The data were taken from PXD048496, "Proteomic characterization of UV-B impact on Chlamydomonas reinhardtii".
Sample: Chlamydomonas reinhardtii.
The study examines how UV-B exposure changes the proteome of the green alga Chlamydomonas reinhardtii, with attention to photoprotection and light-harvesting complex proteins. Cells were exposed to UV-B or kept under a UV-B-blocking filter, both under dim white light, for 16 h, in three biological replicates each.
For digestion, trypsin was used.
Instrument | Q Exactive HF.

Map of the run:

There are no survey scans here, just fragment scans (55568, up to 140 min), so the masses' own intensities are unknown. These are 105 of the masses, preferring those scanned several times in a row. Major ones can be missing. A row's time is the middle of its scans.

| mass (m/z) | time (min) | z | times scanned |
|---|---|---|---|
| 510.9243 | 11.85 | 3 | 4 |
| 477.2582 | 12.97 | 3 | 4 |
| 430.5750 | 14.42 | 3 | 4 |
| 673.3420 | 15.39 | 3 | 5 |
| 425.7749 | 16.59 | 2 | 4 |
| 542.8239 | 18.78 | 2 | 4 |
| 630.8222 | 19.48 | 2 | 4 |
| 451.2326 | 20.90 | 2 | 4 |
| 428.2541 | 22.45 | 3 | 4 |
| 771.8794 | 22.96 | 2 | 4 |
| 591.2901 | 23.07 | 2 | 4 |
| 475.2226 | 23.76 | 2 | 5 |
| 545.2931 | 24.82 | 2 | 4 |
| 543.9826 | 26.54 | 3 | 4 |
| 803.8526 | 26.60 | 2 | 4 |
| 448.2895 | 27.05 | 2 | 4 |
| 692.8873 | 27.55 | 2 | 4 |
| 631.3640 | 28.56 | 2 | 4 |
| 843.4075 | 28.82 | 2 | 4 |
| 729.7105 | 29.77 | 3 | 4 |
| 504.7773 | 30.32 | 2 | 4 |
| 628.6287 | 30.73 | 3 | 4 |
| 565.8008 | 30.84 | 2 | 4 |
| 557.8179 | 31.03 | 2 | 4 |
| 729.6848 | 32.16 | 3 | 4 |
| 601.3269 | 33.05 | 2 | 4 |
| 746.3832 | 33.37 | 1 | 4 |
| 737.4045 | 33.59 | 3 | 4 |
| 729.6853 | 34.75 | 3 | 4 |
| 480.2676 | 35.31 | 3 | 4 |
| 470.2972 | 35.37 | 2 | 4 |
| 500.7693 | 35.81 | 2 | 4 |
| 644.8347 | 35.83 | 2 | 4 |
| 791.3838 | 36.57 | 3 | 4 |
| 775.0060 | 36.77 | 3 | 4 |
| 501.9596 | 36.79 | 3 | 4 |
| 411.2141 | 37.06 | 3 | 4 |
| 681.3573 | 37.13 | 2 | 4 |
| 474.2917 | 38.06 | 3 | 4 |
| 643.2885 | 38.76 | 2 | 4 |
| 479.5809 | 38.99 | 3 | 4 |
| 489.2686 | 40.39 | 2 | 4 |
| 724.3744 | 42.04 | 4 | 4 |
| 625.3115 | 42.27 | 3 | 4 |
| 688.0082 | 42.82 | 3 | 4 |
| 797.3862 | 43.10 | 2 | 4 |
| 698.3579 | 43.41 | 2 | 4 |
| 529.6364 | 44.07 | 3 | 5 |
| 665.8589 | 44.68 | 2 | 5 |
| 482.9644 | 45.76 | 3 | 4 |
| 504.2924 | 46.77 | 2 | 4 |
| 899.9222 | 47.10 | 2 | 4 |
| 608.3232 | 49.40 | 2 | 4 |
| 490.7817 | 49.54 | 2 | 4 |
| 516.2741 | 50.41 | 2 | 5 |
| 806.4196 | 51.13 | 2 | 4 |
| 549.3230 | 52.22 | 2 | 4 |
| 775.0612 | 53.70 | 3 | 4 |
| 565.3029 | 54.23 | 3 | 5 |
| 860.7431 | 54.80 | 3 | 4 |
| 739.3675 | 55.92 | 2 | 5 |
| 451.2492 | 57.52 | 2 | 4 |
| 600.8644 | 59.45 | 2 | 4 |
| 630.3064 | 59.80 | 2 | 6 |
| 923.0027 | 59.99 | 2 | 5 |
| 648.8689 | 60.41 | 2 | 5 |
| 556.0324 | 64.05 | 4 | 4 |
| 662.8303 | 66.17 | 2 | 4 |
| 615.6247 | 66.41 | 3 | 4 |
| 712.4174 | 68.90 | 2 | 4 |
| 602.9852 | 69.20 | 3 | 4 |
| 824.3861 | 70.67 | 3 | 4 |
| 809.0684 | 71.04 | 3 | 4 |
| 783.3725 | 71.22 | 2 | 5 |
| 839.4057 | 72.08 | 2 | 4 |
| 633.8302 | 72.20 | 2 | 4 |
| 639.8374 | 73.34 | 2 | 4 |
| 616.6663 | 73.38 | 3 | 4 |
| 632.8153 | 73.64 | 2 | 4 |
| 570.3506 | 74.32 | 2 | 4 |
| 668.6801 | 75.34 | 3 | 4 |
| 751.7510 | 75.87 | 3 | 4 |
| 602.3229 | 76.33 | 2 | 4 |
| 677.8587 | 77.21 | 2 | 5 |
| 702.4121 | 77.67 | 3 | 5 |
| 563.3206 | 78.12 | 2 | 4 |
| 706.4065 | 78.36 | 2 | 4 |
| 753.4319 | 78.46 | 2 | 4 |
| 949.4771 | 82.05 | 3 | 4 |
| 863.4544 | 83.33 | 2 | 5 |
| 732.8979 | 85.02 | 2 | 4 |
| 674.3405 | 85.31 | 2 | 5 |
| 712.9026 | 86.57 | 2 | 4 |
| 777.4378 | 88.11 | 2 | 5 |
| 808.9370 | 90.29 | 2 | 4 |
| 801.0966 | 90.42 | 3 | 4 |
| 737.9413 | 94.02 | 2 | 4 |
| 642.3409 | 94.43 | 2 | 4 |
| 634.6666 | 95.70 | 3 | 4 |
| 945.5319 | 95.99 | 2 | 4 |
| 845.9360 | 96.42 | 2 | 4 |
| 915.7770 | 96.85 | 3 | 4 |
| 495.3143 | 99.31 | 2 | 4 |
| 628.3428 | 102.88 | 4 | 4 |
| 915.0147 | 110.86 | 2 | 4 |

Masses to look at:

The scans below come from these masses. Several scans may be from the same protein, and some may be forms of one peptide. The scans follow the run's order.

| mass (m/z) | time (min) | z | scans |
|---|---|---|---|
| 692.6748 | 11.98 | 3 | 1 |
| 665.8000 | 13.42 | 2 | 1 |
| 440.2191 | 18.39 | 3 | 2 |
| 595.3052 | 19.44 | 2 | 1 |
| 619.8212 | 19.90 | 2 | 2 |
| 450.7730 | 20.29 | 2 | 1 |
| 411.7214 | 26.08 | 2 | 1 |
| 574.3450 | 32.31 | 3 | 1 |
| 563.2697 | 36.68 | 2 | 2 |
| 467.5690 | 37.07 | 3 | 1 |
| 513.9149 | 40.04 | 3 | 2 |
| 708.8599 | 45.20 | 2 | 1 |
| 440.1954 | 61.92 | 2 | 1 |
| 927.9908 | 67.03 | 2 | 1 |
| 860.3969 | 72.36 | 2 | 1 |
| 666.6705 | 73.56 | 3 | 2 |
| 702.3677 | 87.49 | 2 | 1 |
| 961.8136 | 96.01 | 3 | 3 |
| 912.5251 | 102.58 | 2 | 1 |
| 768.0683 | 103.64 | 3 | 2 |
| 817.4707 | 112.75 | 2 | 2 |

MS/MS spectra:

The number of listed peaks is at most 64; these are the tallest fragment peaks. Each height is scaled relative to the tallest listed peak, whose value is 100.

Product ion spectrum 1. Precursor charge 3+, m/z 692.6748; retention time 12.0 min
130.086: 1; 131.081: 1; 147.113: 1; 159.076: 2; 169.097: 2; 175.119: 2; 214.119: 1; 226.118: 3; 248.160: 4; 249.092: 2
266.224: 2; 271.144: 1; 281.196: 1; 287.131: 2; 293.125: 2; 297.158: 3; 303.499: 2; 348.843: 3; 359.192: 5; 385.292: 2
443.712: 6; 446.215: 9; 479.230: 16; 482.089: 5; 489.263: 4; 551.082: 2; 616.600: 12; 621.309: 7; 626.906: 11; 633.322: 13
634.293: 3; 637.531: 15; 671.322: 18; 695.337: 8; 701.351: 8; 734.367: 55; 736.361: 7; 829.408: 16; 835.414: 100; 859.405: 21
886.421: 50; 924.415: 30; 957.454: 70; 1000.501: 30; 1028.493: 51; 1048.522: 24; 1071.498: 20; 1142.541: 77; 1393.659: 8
Candidate sequences:
1. SAMRPQGTGAANVTTNAAETK [very high]
From: ABC transporter domain-containing protein (CHLRE_05g241350v5, A0A2K3DT81)
Annotation:
147.113	y(1)
248.160	y(2)
633.322	y(6)
734.367	y(7)
835.414	y(8)
1048.522	y(10)
159.076	b(2)
446.215	b(4)
671.322	b(6)
829.408	b(8)
886.421	b(9)
443.712	b(9)++
957.454	b(10)
479.230	b(10)++
1028.493	b(11)
1142.541	b(12)
621.309	b(13)++
130.086	y(1)-NH3
359.192	y(3)-H2O
131.081	a(2)
1000.501	a(11)
214.119	NV internal
226.118	PQ internal

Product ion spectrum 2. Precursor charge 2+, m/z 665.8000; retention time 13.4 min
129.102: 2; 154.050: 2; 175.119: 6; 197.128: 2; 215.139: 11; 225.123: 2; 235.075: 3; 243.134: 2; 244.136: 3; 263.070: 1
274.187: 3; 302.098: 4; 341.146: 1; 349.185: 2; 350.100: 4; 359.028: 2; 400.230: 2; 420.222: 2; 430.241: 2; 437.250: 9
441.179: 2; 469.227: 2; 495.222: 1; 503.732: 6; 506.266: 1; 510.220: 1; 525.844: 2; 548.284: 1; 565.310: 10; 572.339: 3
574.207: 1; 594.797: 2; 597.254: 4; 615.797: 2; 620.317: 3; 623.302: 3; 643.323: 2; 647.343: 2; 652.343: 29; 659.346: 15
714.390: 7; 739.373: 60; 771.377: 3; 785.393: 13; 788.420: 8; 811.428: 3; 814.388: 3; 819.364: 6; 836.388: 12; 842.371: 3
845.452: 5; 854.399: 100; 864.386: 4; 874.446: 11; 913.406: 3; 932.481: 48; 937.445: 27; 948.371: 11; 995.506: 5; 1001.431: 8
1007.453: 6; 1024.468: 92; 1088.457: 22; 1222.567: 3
Candidate sequences:
1. ELSM[Oxidation]DSSQYVR [very high]
From: Phosphatase PP2A regulatory subunit A/Splicing factor 3B subunit 1-like HEAT repeat domain-containing protein (CHLRE_11g477300v5, A0A2K3D8G0)
Annotation:
175.119	y(1)
274.187	y(2)
437.250	y(3)
565.310	y(4)
652.343	y(5)
739.373	y(6)
854.399	y(7)
1001.431	y(8)
1088.457	y(9)
243.134	b(2)
420.222	y(3)-NH3
548.284	y(4)-NH3
836.388	y(7)-H2O
1024.468	y(9)-CH4SO
225.123	b(2)-H2O
215.139	a(2)
235.075	SM[Oxidation] internal
263.070	M[Oxidation]D internal
350.100	SM[Oxidation]D internal

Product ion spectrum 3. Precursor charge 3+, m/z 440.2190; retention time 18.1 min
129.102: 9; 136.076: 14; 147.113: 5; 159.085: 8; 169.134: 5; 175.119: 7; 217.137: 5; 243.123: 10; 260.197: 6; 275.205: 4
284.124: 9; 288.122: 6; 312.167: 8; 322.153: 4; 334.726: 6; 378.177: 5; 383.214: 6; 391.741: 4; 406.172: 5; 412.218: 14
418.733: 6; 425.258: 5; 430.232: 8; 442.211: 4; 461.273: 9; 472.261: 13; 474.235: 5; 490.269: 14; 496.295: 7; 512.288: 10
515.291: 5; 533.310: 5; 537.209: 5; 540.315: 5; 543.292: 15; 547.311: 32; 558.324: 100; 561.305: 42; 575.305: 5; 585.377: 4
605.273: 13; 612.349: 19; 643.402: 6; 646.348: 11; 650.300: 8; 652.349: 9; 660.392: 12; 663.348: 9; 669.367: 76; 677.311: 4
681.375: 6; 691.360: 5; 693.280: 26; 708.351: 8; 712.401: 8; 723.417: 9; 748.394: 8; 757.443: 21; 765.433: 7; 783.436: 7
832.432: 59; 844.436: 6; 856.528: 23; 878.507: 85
Candidate sequences: not identified
Several fragments fit a peptide of similar m/z: KLM[Oxidation]TAPLSAELK (3+), giving y(1) 147.113, y(2) 260.197, b(4) 490.269, y(5) 547.311, b(5) 561.305, y(6) 660.392, y(7) 757.443

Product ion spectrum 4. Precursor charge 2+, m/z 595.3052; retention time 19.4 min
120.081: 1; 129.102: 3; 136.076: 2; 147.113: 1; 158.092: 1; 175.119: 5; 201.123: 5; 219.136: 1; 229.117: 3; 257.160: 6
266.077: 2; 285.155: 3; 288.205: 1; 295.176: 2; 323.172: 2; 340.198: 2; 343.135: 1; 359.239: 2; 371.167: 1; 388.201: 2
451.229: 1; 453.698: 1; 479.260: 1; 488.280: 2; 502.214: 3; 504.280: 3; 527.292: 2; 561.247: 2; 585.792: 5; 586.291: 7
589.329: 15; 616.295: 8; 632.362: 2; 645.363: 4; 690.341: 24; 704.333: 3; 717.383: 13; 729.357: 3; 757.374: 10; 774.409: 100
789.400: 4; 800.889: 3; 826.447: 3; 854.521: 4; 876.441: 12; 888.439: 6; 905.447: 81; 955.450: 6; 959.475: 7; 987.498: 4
Candidate sequences:
1. GGGLMGQTEAIR [very high]
From: Small ribosomal subunit protein uS9c (rps9, O20029)
Annotation:
175.119	y(1)
288.205	y(2)
359.239	y(3)
488.280	y(4)
589.329	y(5)
717.383	y(6)
774.409	y(7)
905.447	y(8)
285.155	b(4)
158.092	y(1)-NH3
757.374	y(7)-NH3
257.160	a(4)
586.291	prec-H2O++

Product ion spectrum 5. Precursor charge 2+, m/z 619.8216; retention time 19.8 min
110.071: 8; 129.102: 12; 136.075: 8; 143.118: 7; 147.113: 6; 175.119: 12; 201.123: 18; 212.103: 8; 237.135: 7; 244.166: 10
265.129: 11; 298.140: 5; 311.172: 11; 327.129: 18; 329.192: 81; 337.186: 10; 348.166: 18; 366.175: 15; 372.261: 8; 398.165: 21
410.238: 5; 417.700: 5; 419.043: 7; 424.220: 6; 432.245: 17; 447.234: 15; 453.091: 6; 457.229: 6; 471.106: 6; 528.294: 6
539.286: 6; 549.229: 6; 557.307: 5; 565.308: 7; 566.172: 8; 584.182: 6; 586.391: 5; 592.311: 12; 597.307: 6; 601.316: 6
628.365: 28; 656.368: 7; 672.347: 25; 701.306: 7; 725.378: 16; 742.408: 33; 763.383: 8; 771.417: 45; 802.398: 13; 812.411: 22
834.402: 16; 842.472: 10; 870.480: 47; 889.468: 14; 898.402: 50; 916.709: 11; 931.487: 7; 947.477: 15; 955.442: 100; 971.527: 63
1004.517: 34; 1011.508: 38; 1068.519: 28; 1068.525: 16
Candidate sequences:
1. [Formyl]-SPNAVNPVVEGK [low]
From: Superoxide dismutase (Q42683), if the peptide is right
Annotation:
147.113	y(1)
432.245	y(4)
628.365	y(6)
742.408	y(7)
327.129	b(3)
398.165	b(4)
129.102	y(1)-H2O
725.378	y(7)-NH3

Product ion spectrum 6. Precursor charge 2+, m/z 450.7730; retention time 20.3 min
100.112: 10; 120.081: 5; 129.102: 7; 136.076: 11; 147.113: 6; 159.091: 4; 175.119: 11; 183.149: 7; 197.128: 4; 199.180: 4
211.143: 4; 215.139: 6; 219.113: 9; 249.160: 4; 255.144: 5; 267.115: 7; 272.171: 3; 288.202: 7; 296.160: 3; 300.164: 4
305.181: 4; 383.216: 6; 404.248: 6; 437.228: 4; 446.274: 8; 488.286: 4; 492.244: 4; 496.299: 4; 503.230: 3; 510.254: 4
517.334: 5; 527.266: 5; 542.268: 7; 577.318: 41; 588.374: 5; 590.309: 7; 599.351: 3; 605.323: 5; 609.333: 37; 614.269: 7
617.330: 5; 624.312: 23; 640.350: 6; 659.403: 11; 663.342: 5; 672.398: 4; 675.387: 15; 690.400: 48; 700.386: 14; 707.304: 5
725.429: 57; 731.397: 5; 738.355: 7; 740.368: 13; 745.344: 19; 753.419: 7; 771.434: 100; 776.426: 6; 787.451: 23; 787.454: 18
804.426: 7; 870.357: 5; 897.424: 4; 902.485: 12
Candidate sequences:
1. LPISETLK [very high]
From: RCC1-like domain-containing protein (CHLRE_12g498450v5, A8JGJ7)
Annotation:
147.113	y(1)
577.318	y(5)
690.400	y(6)
787.454	y(7)
211.143	b(2)
129.102	y(1)-H2O
183.149	a(2)

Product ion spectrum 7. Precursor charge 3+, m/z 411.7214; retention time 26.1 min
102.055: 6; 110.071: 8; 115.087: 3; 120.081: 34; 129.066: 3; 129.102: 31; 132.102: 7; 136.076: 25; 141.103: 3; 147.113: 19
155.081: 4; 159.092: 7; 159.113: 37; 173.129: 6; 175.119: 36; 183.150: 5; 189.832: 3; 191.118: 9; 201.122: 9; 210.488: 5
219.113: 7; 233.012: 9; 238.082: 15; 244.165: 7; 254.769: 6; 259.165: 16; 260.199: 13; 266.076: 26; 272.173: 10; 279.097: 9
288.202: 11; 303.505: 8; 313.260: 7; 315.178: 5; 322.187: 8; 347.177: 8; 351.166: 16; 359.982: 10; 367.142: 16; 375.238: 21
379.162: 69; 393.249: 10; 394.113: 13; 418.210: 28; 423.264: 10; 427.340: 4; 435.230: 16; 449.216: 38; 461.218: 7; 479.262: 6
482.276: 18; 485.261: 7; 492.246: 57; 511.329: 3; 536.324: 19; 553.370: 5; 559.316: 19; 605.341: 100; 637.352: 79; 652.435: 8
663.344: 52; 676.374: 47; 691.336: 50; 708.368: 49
Candidate sequences: none found

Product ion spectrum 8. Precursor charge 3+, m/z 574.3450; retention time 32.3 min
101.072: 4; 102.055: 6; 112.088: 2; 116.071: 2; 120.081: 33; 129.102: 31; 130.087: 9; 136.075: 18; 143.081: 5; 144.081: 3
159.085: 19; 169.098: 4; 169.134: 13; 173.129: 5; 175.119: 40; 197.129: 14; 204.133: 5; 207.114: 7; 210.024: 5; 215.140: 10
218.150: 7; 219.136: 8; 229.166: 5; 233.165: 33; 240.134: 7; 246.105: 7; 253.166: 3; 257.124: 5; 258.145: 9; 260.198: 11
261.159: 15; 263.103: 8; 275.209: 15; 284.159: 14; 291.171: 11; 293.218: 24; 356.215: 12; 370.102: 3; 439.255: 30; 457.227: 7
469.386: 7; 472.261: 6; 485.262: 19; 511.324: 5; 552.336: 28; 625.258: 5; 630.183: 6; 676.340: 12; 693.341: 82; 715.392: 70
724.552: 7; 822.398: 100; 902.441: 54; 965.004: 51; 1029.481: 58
Candidate sequences:
1. PVIEIIVNKPLDDKK [high]
From: Uncharacterized protein (CHLRE_04g221400v5, A8ISV8)
Annotation:
275.209	y(2)
715.392	y(6)
197.129	b(2)
439.255	b(4)
552.336	b(5)
129.102	y(1)-H2O
130.087	y(1)-NH3
169.134	a(2)
102.055	E immonium

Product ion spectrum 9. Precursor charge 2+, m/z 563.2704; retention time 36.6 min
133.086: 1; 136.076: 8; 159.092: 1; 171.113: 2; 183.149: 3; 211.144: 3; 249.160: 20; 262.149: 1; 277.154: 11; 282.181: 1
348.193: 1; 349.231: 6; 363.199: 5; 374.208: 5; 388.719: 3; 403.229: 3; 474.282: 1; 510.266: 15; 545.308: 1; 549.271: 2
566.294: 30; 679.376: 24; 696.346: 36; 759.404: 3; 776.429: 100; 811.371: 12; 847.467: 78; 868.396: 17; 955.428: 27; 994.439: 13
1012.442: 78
Candidate sequences:
1. LGSGDWFTSR [very high]
From: Phosphatase PP2A regulatory subunit A/Splicing factor 3B subunit 1-like HEAT repeat domain-containing protein (CHLRE_11g477300v5, A0A2K3D8G0)
Annotation:
262.149	y(2)
363.199	y(3)
510.266	y(4)
696.346	y(5)
811.371	y(6)
868.396	y(7)
955.428	y(8)
1012.442	y(9)
171.113	b(2)
994.439	y(9)-H2O
159.092	W immonium
Likely also present: LYAPLYVER (2+), giving b(2) 277.154, b(3) 348.193, y(3) 403.229, y(4) 566.294, y(5) 679.376, y(6) 776.429, y(7) 847.467

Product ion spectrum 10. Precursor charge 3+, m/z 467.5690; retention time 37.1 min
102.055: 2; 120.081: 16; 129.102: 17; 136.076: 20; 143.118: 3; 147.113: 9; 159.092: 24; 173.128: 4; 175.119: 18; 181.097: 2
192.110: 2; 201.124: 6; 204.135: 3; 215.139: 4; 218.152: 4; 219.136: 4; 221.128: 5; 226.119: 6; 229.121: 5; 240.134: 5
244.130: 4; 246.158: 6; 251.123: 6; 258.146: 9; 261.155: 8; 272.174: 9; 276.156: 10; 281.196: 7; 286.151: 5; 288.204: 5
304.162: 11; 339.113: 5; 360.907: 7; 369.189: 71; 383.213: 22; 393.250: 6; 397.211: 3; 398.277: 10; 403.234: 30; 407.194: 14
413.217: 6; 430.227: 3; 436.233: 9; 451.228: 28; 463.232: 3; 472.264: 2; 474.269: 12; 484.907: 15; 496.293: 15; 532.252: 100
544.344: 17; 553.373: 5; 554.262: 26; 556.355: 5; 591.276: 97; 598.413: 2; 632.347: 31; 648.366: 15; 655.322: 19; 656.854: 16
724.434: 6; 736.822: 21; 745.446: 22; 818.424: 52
Candidate sequences:
1. RPDYITTFMEK [very high]
From: Superoxide dismutase (Q42683)
Annotation:
147.113	y(1)
276.156	y(2)
407.194	y(3)
554.262	y(4)
655.322	y(5)
369.189	b(3)
532.252	b(4)
129.102	y(1)-H2O
258.146	y(2)-H2O
102.055	E immonium
120.081	F immonium
136.076	Y immonium

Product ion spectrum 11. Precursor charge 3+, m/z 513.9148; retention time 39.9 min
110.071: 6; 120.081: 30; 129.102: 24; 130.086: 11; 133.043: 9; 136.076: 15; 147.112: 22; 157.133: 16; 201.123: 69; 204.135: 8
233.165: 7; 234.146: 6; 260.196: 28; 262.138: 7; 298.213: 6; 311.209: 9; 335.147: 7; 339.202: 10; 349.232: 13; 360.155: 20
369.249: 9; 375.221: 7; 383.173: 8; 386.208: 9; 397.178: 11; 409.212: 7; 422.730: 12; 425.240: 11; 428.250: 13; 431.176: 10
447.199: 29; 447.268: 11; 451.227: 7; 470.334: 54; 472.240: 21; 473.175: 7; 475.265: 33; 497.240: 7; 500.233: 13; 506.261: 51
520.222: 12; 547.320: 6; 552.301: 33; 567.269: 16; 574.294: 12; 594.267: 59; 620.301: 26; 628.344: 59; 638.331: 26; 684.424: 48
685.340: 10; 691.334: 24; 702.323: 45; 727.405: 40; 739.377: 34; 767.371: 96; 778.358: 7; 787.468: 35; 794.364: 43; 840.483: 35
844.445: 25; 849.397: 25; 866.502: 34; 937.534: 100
Candidate sequences:
1. KLDDTEFANPFDK [very high]
From: RRM domain-containing protein (CHLRE_06g278239v5, A8J8W6)
Annotation:
147.112	y(1)
262.138	y(2)
409.212	y(3)
506.261	y(4)
620.301	y(5)
691.334	y(6)
472.240	b(4)
702.323	b(6)
849.397	b(7)
129.102	y(1)-H2O
130.086	y(1)-NH3
339.202	b(3)-H2O
120.081	F immonium

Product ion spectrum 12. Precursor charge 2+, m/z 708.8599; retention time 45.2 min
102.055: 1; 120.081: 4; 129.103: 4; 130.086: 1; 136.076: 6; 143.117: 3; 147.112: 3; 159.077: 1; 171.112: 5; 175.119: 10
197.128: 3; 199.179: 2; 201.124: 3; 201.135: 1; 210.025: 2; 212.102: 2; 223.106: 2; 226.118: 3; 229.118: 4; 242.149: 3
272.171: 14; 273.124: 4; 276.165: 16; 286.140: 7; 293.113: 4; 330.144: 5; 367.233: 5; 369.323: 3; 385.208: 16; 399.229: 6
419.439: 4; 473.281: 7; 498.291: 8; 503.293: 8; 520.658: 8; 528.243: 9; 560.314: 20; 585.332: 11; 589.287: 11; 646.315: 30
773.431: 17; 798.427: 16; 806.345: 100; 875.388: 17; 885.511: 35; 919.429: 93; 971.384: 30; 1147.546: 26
Candidate sequences:
1. VGLDLIC[Carbamidomethyl]GPTDTR [very high]
From: Pyruvate kinase (CHLRE_03g144847v5, A0A2K3DV78)
Annotation:
175.119	y(1)
276.165	y(2)
646.315	y(6)
806.345	y(7)
919.429	y(8)
1147.546	y(10)
385.208	b(4)
498.291	b(5)
129.103	a(2)
143.117	GL-CO internal
171.112	GL internal
201.124	LD-CO internal
229.118	LD internal
286.140	GLD internal

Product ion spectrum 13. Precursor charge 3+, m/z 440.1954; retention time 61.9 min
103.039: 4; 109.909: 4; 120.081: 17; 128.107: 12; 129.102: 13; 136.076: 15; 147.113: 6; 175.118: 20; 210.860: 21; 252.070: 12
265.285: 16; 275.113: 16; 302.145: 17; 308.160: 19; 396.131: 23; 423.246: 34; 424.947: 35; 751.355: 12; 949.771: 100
Candidate sequences: no confident match

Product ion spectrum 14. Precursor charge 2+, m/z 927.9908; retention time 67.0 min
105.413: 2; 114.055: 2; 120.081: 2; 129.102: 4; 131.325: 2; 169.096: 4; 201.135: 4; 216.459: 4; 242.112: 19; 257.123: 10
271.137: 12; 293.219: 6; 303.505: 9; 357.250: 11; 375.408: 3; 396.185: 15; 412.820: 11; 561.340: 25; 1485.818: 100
Candidate sequences:
1. [Acetyl]-AQQPVTVHDLYGFPIK [high]
From: RabGAP/TBC protein (CHLREDRAFT_195581, A0ABF7PHG5)
Annotation:
357.250	y(3)
561.340	y(5)
1485.818	y(13)
114.055	b(1)
242.112	b(2)
129.102	y(1)-H2O
257.123	QQ internal
120.081	F immonium

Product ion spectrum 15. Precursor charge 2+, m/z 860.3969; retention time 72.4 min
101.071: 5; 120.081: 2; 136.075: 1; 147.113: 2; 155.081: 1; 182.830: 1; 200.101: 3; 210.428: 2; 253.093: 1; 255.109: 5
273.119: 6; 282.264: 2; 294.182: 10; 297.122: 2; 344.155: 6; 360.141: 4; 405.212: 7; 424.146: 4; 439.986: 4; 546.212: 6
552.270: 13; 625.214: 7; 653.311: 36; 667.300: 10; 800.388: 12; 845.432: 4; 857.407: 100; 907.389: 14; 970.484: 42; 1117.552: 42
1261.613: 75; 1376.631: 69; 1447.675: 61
Candidate sequences:
1. GSQADGSFLGFTEEFK [very high]
From: Chlorophyll a-b binding protein, chloroplastic (LhcI-7, Q75VY4)
Annotation:
147.113	y(1)
294.182	y(2)
552.270	y(4)
653.311	y(5)
800.388	y(6)
857.407	y(7)
970.484	y(8)
1117.552	y(9)
1261.613	y(11)
1376.631	y(12)
1447.675	y(13)
273.119	b(3)
344.155	b(4)
405.212	y(3)-H2O
255.109	b(3)-H2O
200.101	QA internal
360.141	TEE internal
101.071	Q immonium
120.081	F immonium

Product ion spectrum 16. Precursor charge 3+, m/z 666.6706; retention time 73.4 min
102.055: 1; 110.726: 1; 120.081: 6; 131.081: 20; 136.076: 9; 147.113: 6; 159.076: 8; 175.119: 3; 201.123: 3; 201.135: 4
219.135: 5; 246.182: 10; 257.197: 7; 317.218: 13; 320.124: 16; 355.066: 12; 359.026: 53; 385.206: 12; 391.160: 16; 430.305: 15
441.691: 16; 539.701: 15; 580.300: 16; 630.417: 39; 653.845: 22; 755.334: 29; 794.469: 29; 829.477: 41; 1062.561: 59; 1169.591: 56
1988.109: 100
Candidate sequences:
1. SAQEYLHNDFYSLLAVK [high]
From: Small ribosomal subunit protein uS9c (rps9, O20029)
Annotation:
147.113	y(1)
246.182	y(2)
317.218	y(3)
430.305	y(4)
630.417	y(6)
653.845	y(11)++
159.076	b(2)
131.081	a(2)
102.055	E immonium
120.081	F immonium
136.076	Y immonium

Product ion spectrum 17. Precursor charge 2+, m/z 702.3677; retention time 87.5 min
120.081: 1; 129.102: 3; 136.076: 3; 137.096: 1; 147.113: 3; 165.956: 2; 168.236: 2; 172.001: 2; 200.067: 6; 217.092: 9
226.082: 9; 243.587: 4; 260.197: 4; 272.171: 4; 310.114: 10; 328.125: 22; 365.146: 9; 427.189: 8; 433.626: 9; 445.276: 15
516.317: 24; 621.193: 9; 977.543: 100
Candidate sequences:
1. [Formyl]-GNQVSNFLANAIK [moderate]
From: Uncharacterized protein (CHLRE_03g146167v5, A8J2X8), if the peptide is right
Annotation:
147.113	y(1)
260.197	y(2)
445.276	y(4)
516.317	y(5)
977.543	y(9)
200.067	b(2)
328.125	b(3)
427.189	b(4)
129.102	y(1)-H2O
310.114	b(3)-H2O
120.081	F immonium

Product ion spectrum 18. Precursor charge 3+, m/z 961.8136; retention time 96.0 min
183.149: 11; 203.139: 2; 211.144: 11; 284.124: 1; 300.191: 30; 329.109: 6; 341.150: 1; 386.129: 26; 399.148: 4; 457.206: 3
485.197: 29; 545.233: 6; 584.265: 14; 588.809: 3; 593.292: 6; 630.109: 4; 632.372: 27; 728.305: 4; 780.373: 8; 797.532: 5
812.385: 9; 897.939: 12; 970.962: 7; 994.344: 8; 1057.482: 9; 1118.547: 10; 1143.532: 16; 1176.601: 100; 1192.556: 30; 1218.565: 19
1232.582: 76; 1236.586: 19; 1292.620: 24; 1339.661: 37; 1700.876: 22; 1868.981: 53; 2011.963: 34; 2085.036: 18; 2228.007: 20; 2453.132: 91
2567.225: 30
Candidate sequences:
1. GPLDNLADHLADPNHVNFATN[Deamidated]GVSIPIA [moderate]
From: a variant or close relative of Chlorophyll a-b binding protein, chloroplastic (LhcI-7, Q75VY4), if the peptide is right
Annotation:
203.139	y(2)
300.191	y(3)
1232.582	b(12)
970.962	b(18)++
2011.963	b(19)
2228.007	b(21)
1192.556	b(23)++
1292.620	b(25)++
593.292	b(6)-NH3
2453.132	b(24)-H2O
2567.225	b(25)-NH3
183.149	PL-CO internal
211.144	PL internal
284.124	ADP internal

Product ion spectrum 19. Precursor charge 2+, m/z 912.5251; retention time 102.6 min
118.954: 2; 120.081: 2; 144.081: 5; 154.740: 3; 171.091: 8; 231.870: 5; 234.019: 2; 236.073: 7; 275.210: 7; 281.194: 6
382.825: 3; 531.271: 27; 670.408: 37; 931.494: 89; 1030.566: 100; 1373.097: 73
Candidate sequences:
1. LLTPQQIVTSVIPC[Carbamidomethyl]VR [low]
From: Phosphatase PP2A regulatory subunit A/Splicing factor 3B subunit 1-like HEAT repeat domain-containing protein (CHLRE_11g477300v5, A0A2K3D8G0), if the peptide is right
Annotation:
531.271	y(4)
931.494	y(8)
1030.566	y(9)

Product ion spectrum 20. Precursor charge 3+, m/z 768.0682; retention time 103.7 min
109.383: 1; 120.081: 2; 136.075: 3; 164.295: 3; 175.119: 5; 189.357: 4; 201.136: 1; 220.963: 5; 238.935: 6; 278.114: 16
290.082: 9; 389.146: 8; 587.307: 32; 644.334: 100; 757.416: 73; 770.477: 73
Candidate sequences:
1. YNVAQQLVQLC[Carbamidomethyl]EVLGPDVTR [high]
From: Phosphatase PP2A regulatory subunit A/Splicing factor 3B subunit 1-like HEAT repeat domain-containing protein (CHLRE_11g477300v5, A0A2K3D8G0)
Annotation:
175.119	y(1)
587.307	y(5)
644.334	y(6)
757.416	y(7)
278.114	b(2)
290.082	C[Carbamidomethyl]E internal
389.146	C[Carbamidomethyl]EV internal
136.075	Y immonium

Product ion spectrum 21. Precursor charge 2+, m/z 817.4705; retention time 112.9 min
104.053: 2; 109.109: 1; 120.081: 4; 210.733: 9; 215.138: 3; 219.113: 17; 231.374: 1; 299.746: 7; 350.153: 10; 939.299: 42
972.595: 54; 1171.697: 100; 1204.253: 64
Candidate sequences:
1. FAMLGAAGIILTSIGAK [high]
From: Chlorophyll a-b binding protein, chloroplastic (LhcI-7, Q75VY4)
Annotation:
972.595	y(10)
1171.697	y(13)
219.113	b(2)
350.153	b(3)
215.138	LT internal
104.053	M immonium
120.081	F immonium

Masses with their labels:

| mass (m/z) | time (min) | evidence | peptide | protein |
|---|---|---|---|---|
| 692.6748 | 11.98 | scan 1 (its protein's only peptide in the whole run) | SAMRPQGTGAANVTTNAAETK | ABC transporter domain-containing protein (A0A2K3DT81) (rests on one peptide) |
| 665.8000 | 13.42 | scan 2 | ELSM[Oxidation]DSSQYVR | Phosphatase PP2A regulatory subunit A/Splicing factor 3B subunit 1-like HEAT repeat domain-containing protein (A0A2K3D8G0) |
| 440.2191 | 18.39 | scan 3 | unassigned | - |
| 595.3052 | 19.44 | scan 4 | GGGLMGQTEAIR | rps9 |
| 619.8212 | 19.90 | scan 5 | [Formyl]-SPNAVNPVVEGK (only a guess) | Superoxide dismutase (Q42683), if the peptide is right |
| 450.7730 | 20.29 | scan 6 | LPISETLK | RCC1-like domain-containing protein (A8JGJ7) |
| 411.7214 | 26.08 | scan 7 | unassigned | - |
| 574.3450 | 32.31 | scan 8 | PVIEIIVNKPLDDKK | Uncharacterized protein (A8ISV8) |
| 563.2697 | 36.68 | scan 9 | LGSGDWFTSR | Phosphatase PP2A regulatory subunit A/Splicing factor 3B subunit 1-like HEAT repeat domain-containing protein (A0A2K3D8G0) |
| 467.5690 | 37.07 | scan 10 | RPDYITTFMEK | Superoxide dismutase (Q42683) |
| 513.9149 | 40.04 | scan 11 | KLDDTEFANPFDK | RRM domain-containing protein (A8J8W6) |
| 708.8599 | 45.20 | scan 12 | VGLDLIC[Carbamidomethyl]GPTDTR | Pyruvate kinase (A0A2K3DV78) |
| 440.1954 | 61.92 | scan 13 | unassigned | - |
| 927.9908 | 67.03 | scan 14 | [Acetyl]-AQQPVTVHDLYGFPIK | RabGAP/TBC protein (A0ABF7PHG5) |
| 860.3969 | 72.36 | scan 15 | GSQADGSFLGFTEEFK | LhcI-7 |
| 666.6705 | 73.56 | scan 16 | SAQEYLHNDFYSLLAVK | rps9 |
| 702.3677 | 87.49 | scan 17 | [Formyl]-GNQVSNFLANAIK (uncertain) | Uncharacterized protein (A8J2X8), if the peptide is right |
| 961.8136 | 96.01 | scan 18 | GPLDNLADHLADPNHVNFATN[Deamidated]GVSIPIA (uncertain) | a variant or close relative of LhcI-7, if the peptide is right |
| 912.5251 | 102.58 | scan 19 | LLTPQQIVTSVIPC[Carbamidomethyl]VR (uncertain) | Phosphatase PP2A regulatory subunit A/Splicing factor 3B subunit 1-like HEAT repeat domain-containing protein (A0A2K3D8G0), if the peptide is right |
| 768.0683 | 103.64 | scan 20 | YNVAQQLVQLC[Carbamidomethyl]EVLGPDVTR | Phosphatase PP2A regulatory subunit A/Splicing factor 3B subunit 1-like HEAT repeat domain-containing protein (A0A2K3D8G0) |
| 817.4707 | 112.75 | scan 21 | FAMLGAAGIILTSIGAK | LhcI-7 |

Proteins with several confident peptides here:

- Scans 2, 9 and 20: 3 peptides of Phosphatase PP2A regulatory subunit A/Splicing factor 3B subunit 1-like HEAT repeat domain-containing protein (CHLRE_11g477300v5, A0A2K3D8G0). These scans cover residues 132-141, 258-277 and 325-335 of its 585 residues. Scan 19 may belong here too.
- Scans 4 and 16: 2 peptides of Small ribosomal subunit protein uS9c (rps9, O20029). These scans cover residues 33-49 and 100-111 of its 191 residues.
- Scans 15 and 21: 2 peptides of Chlorophyll a-b binding protein, chloroplastic (LhcI-7, Q75VY4). These scans cover residues 78-94 and 143-158 of its 241 residues. Scan 18 may belong here too.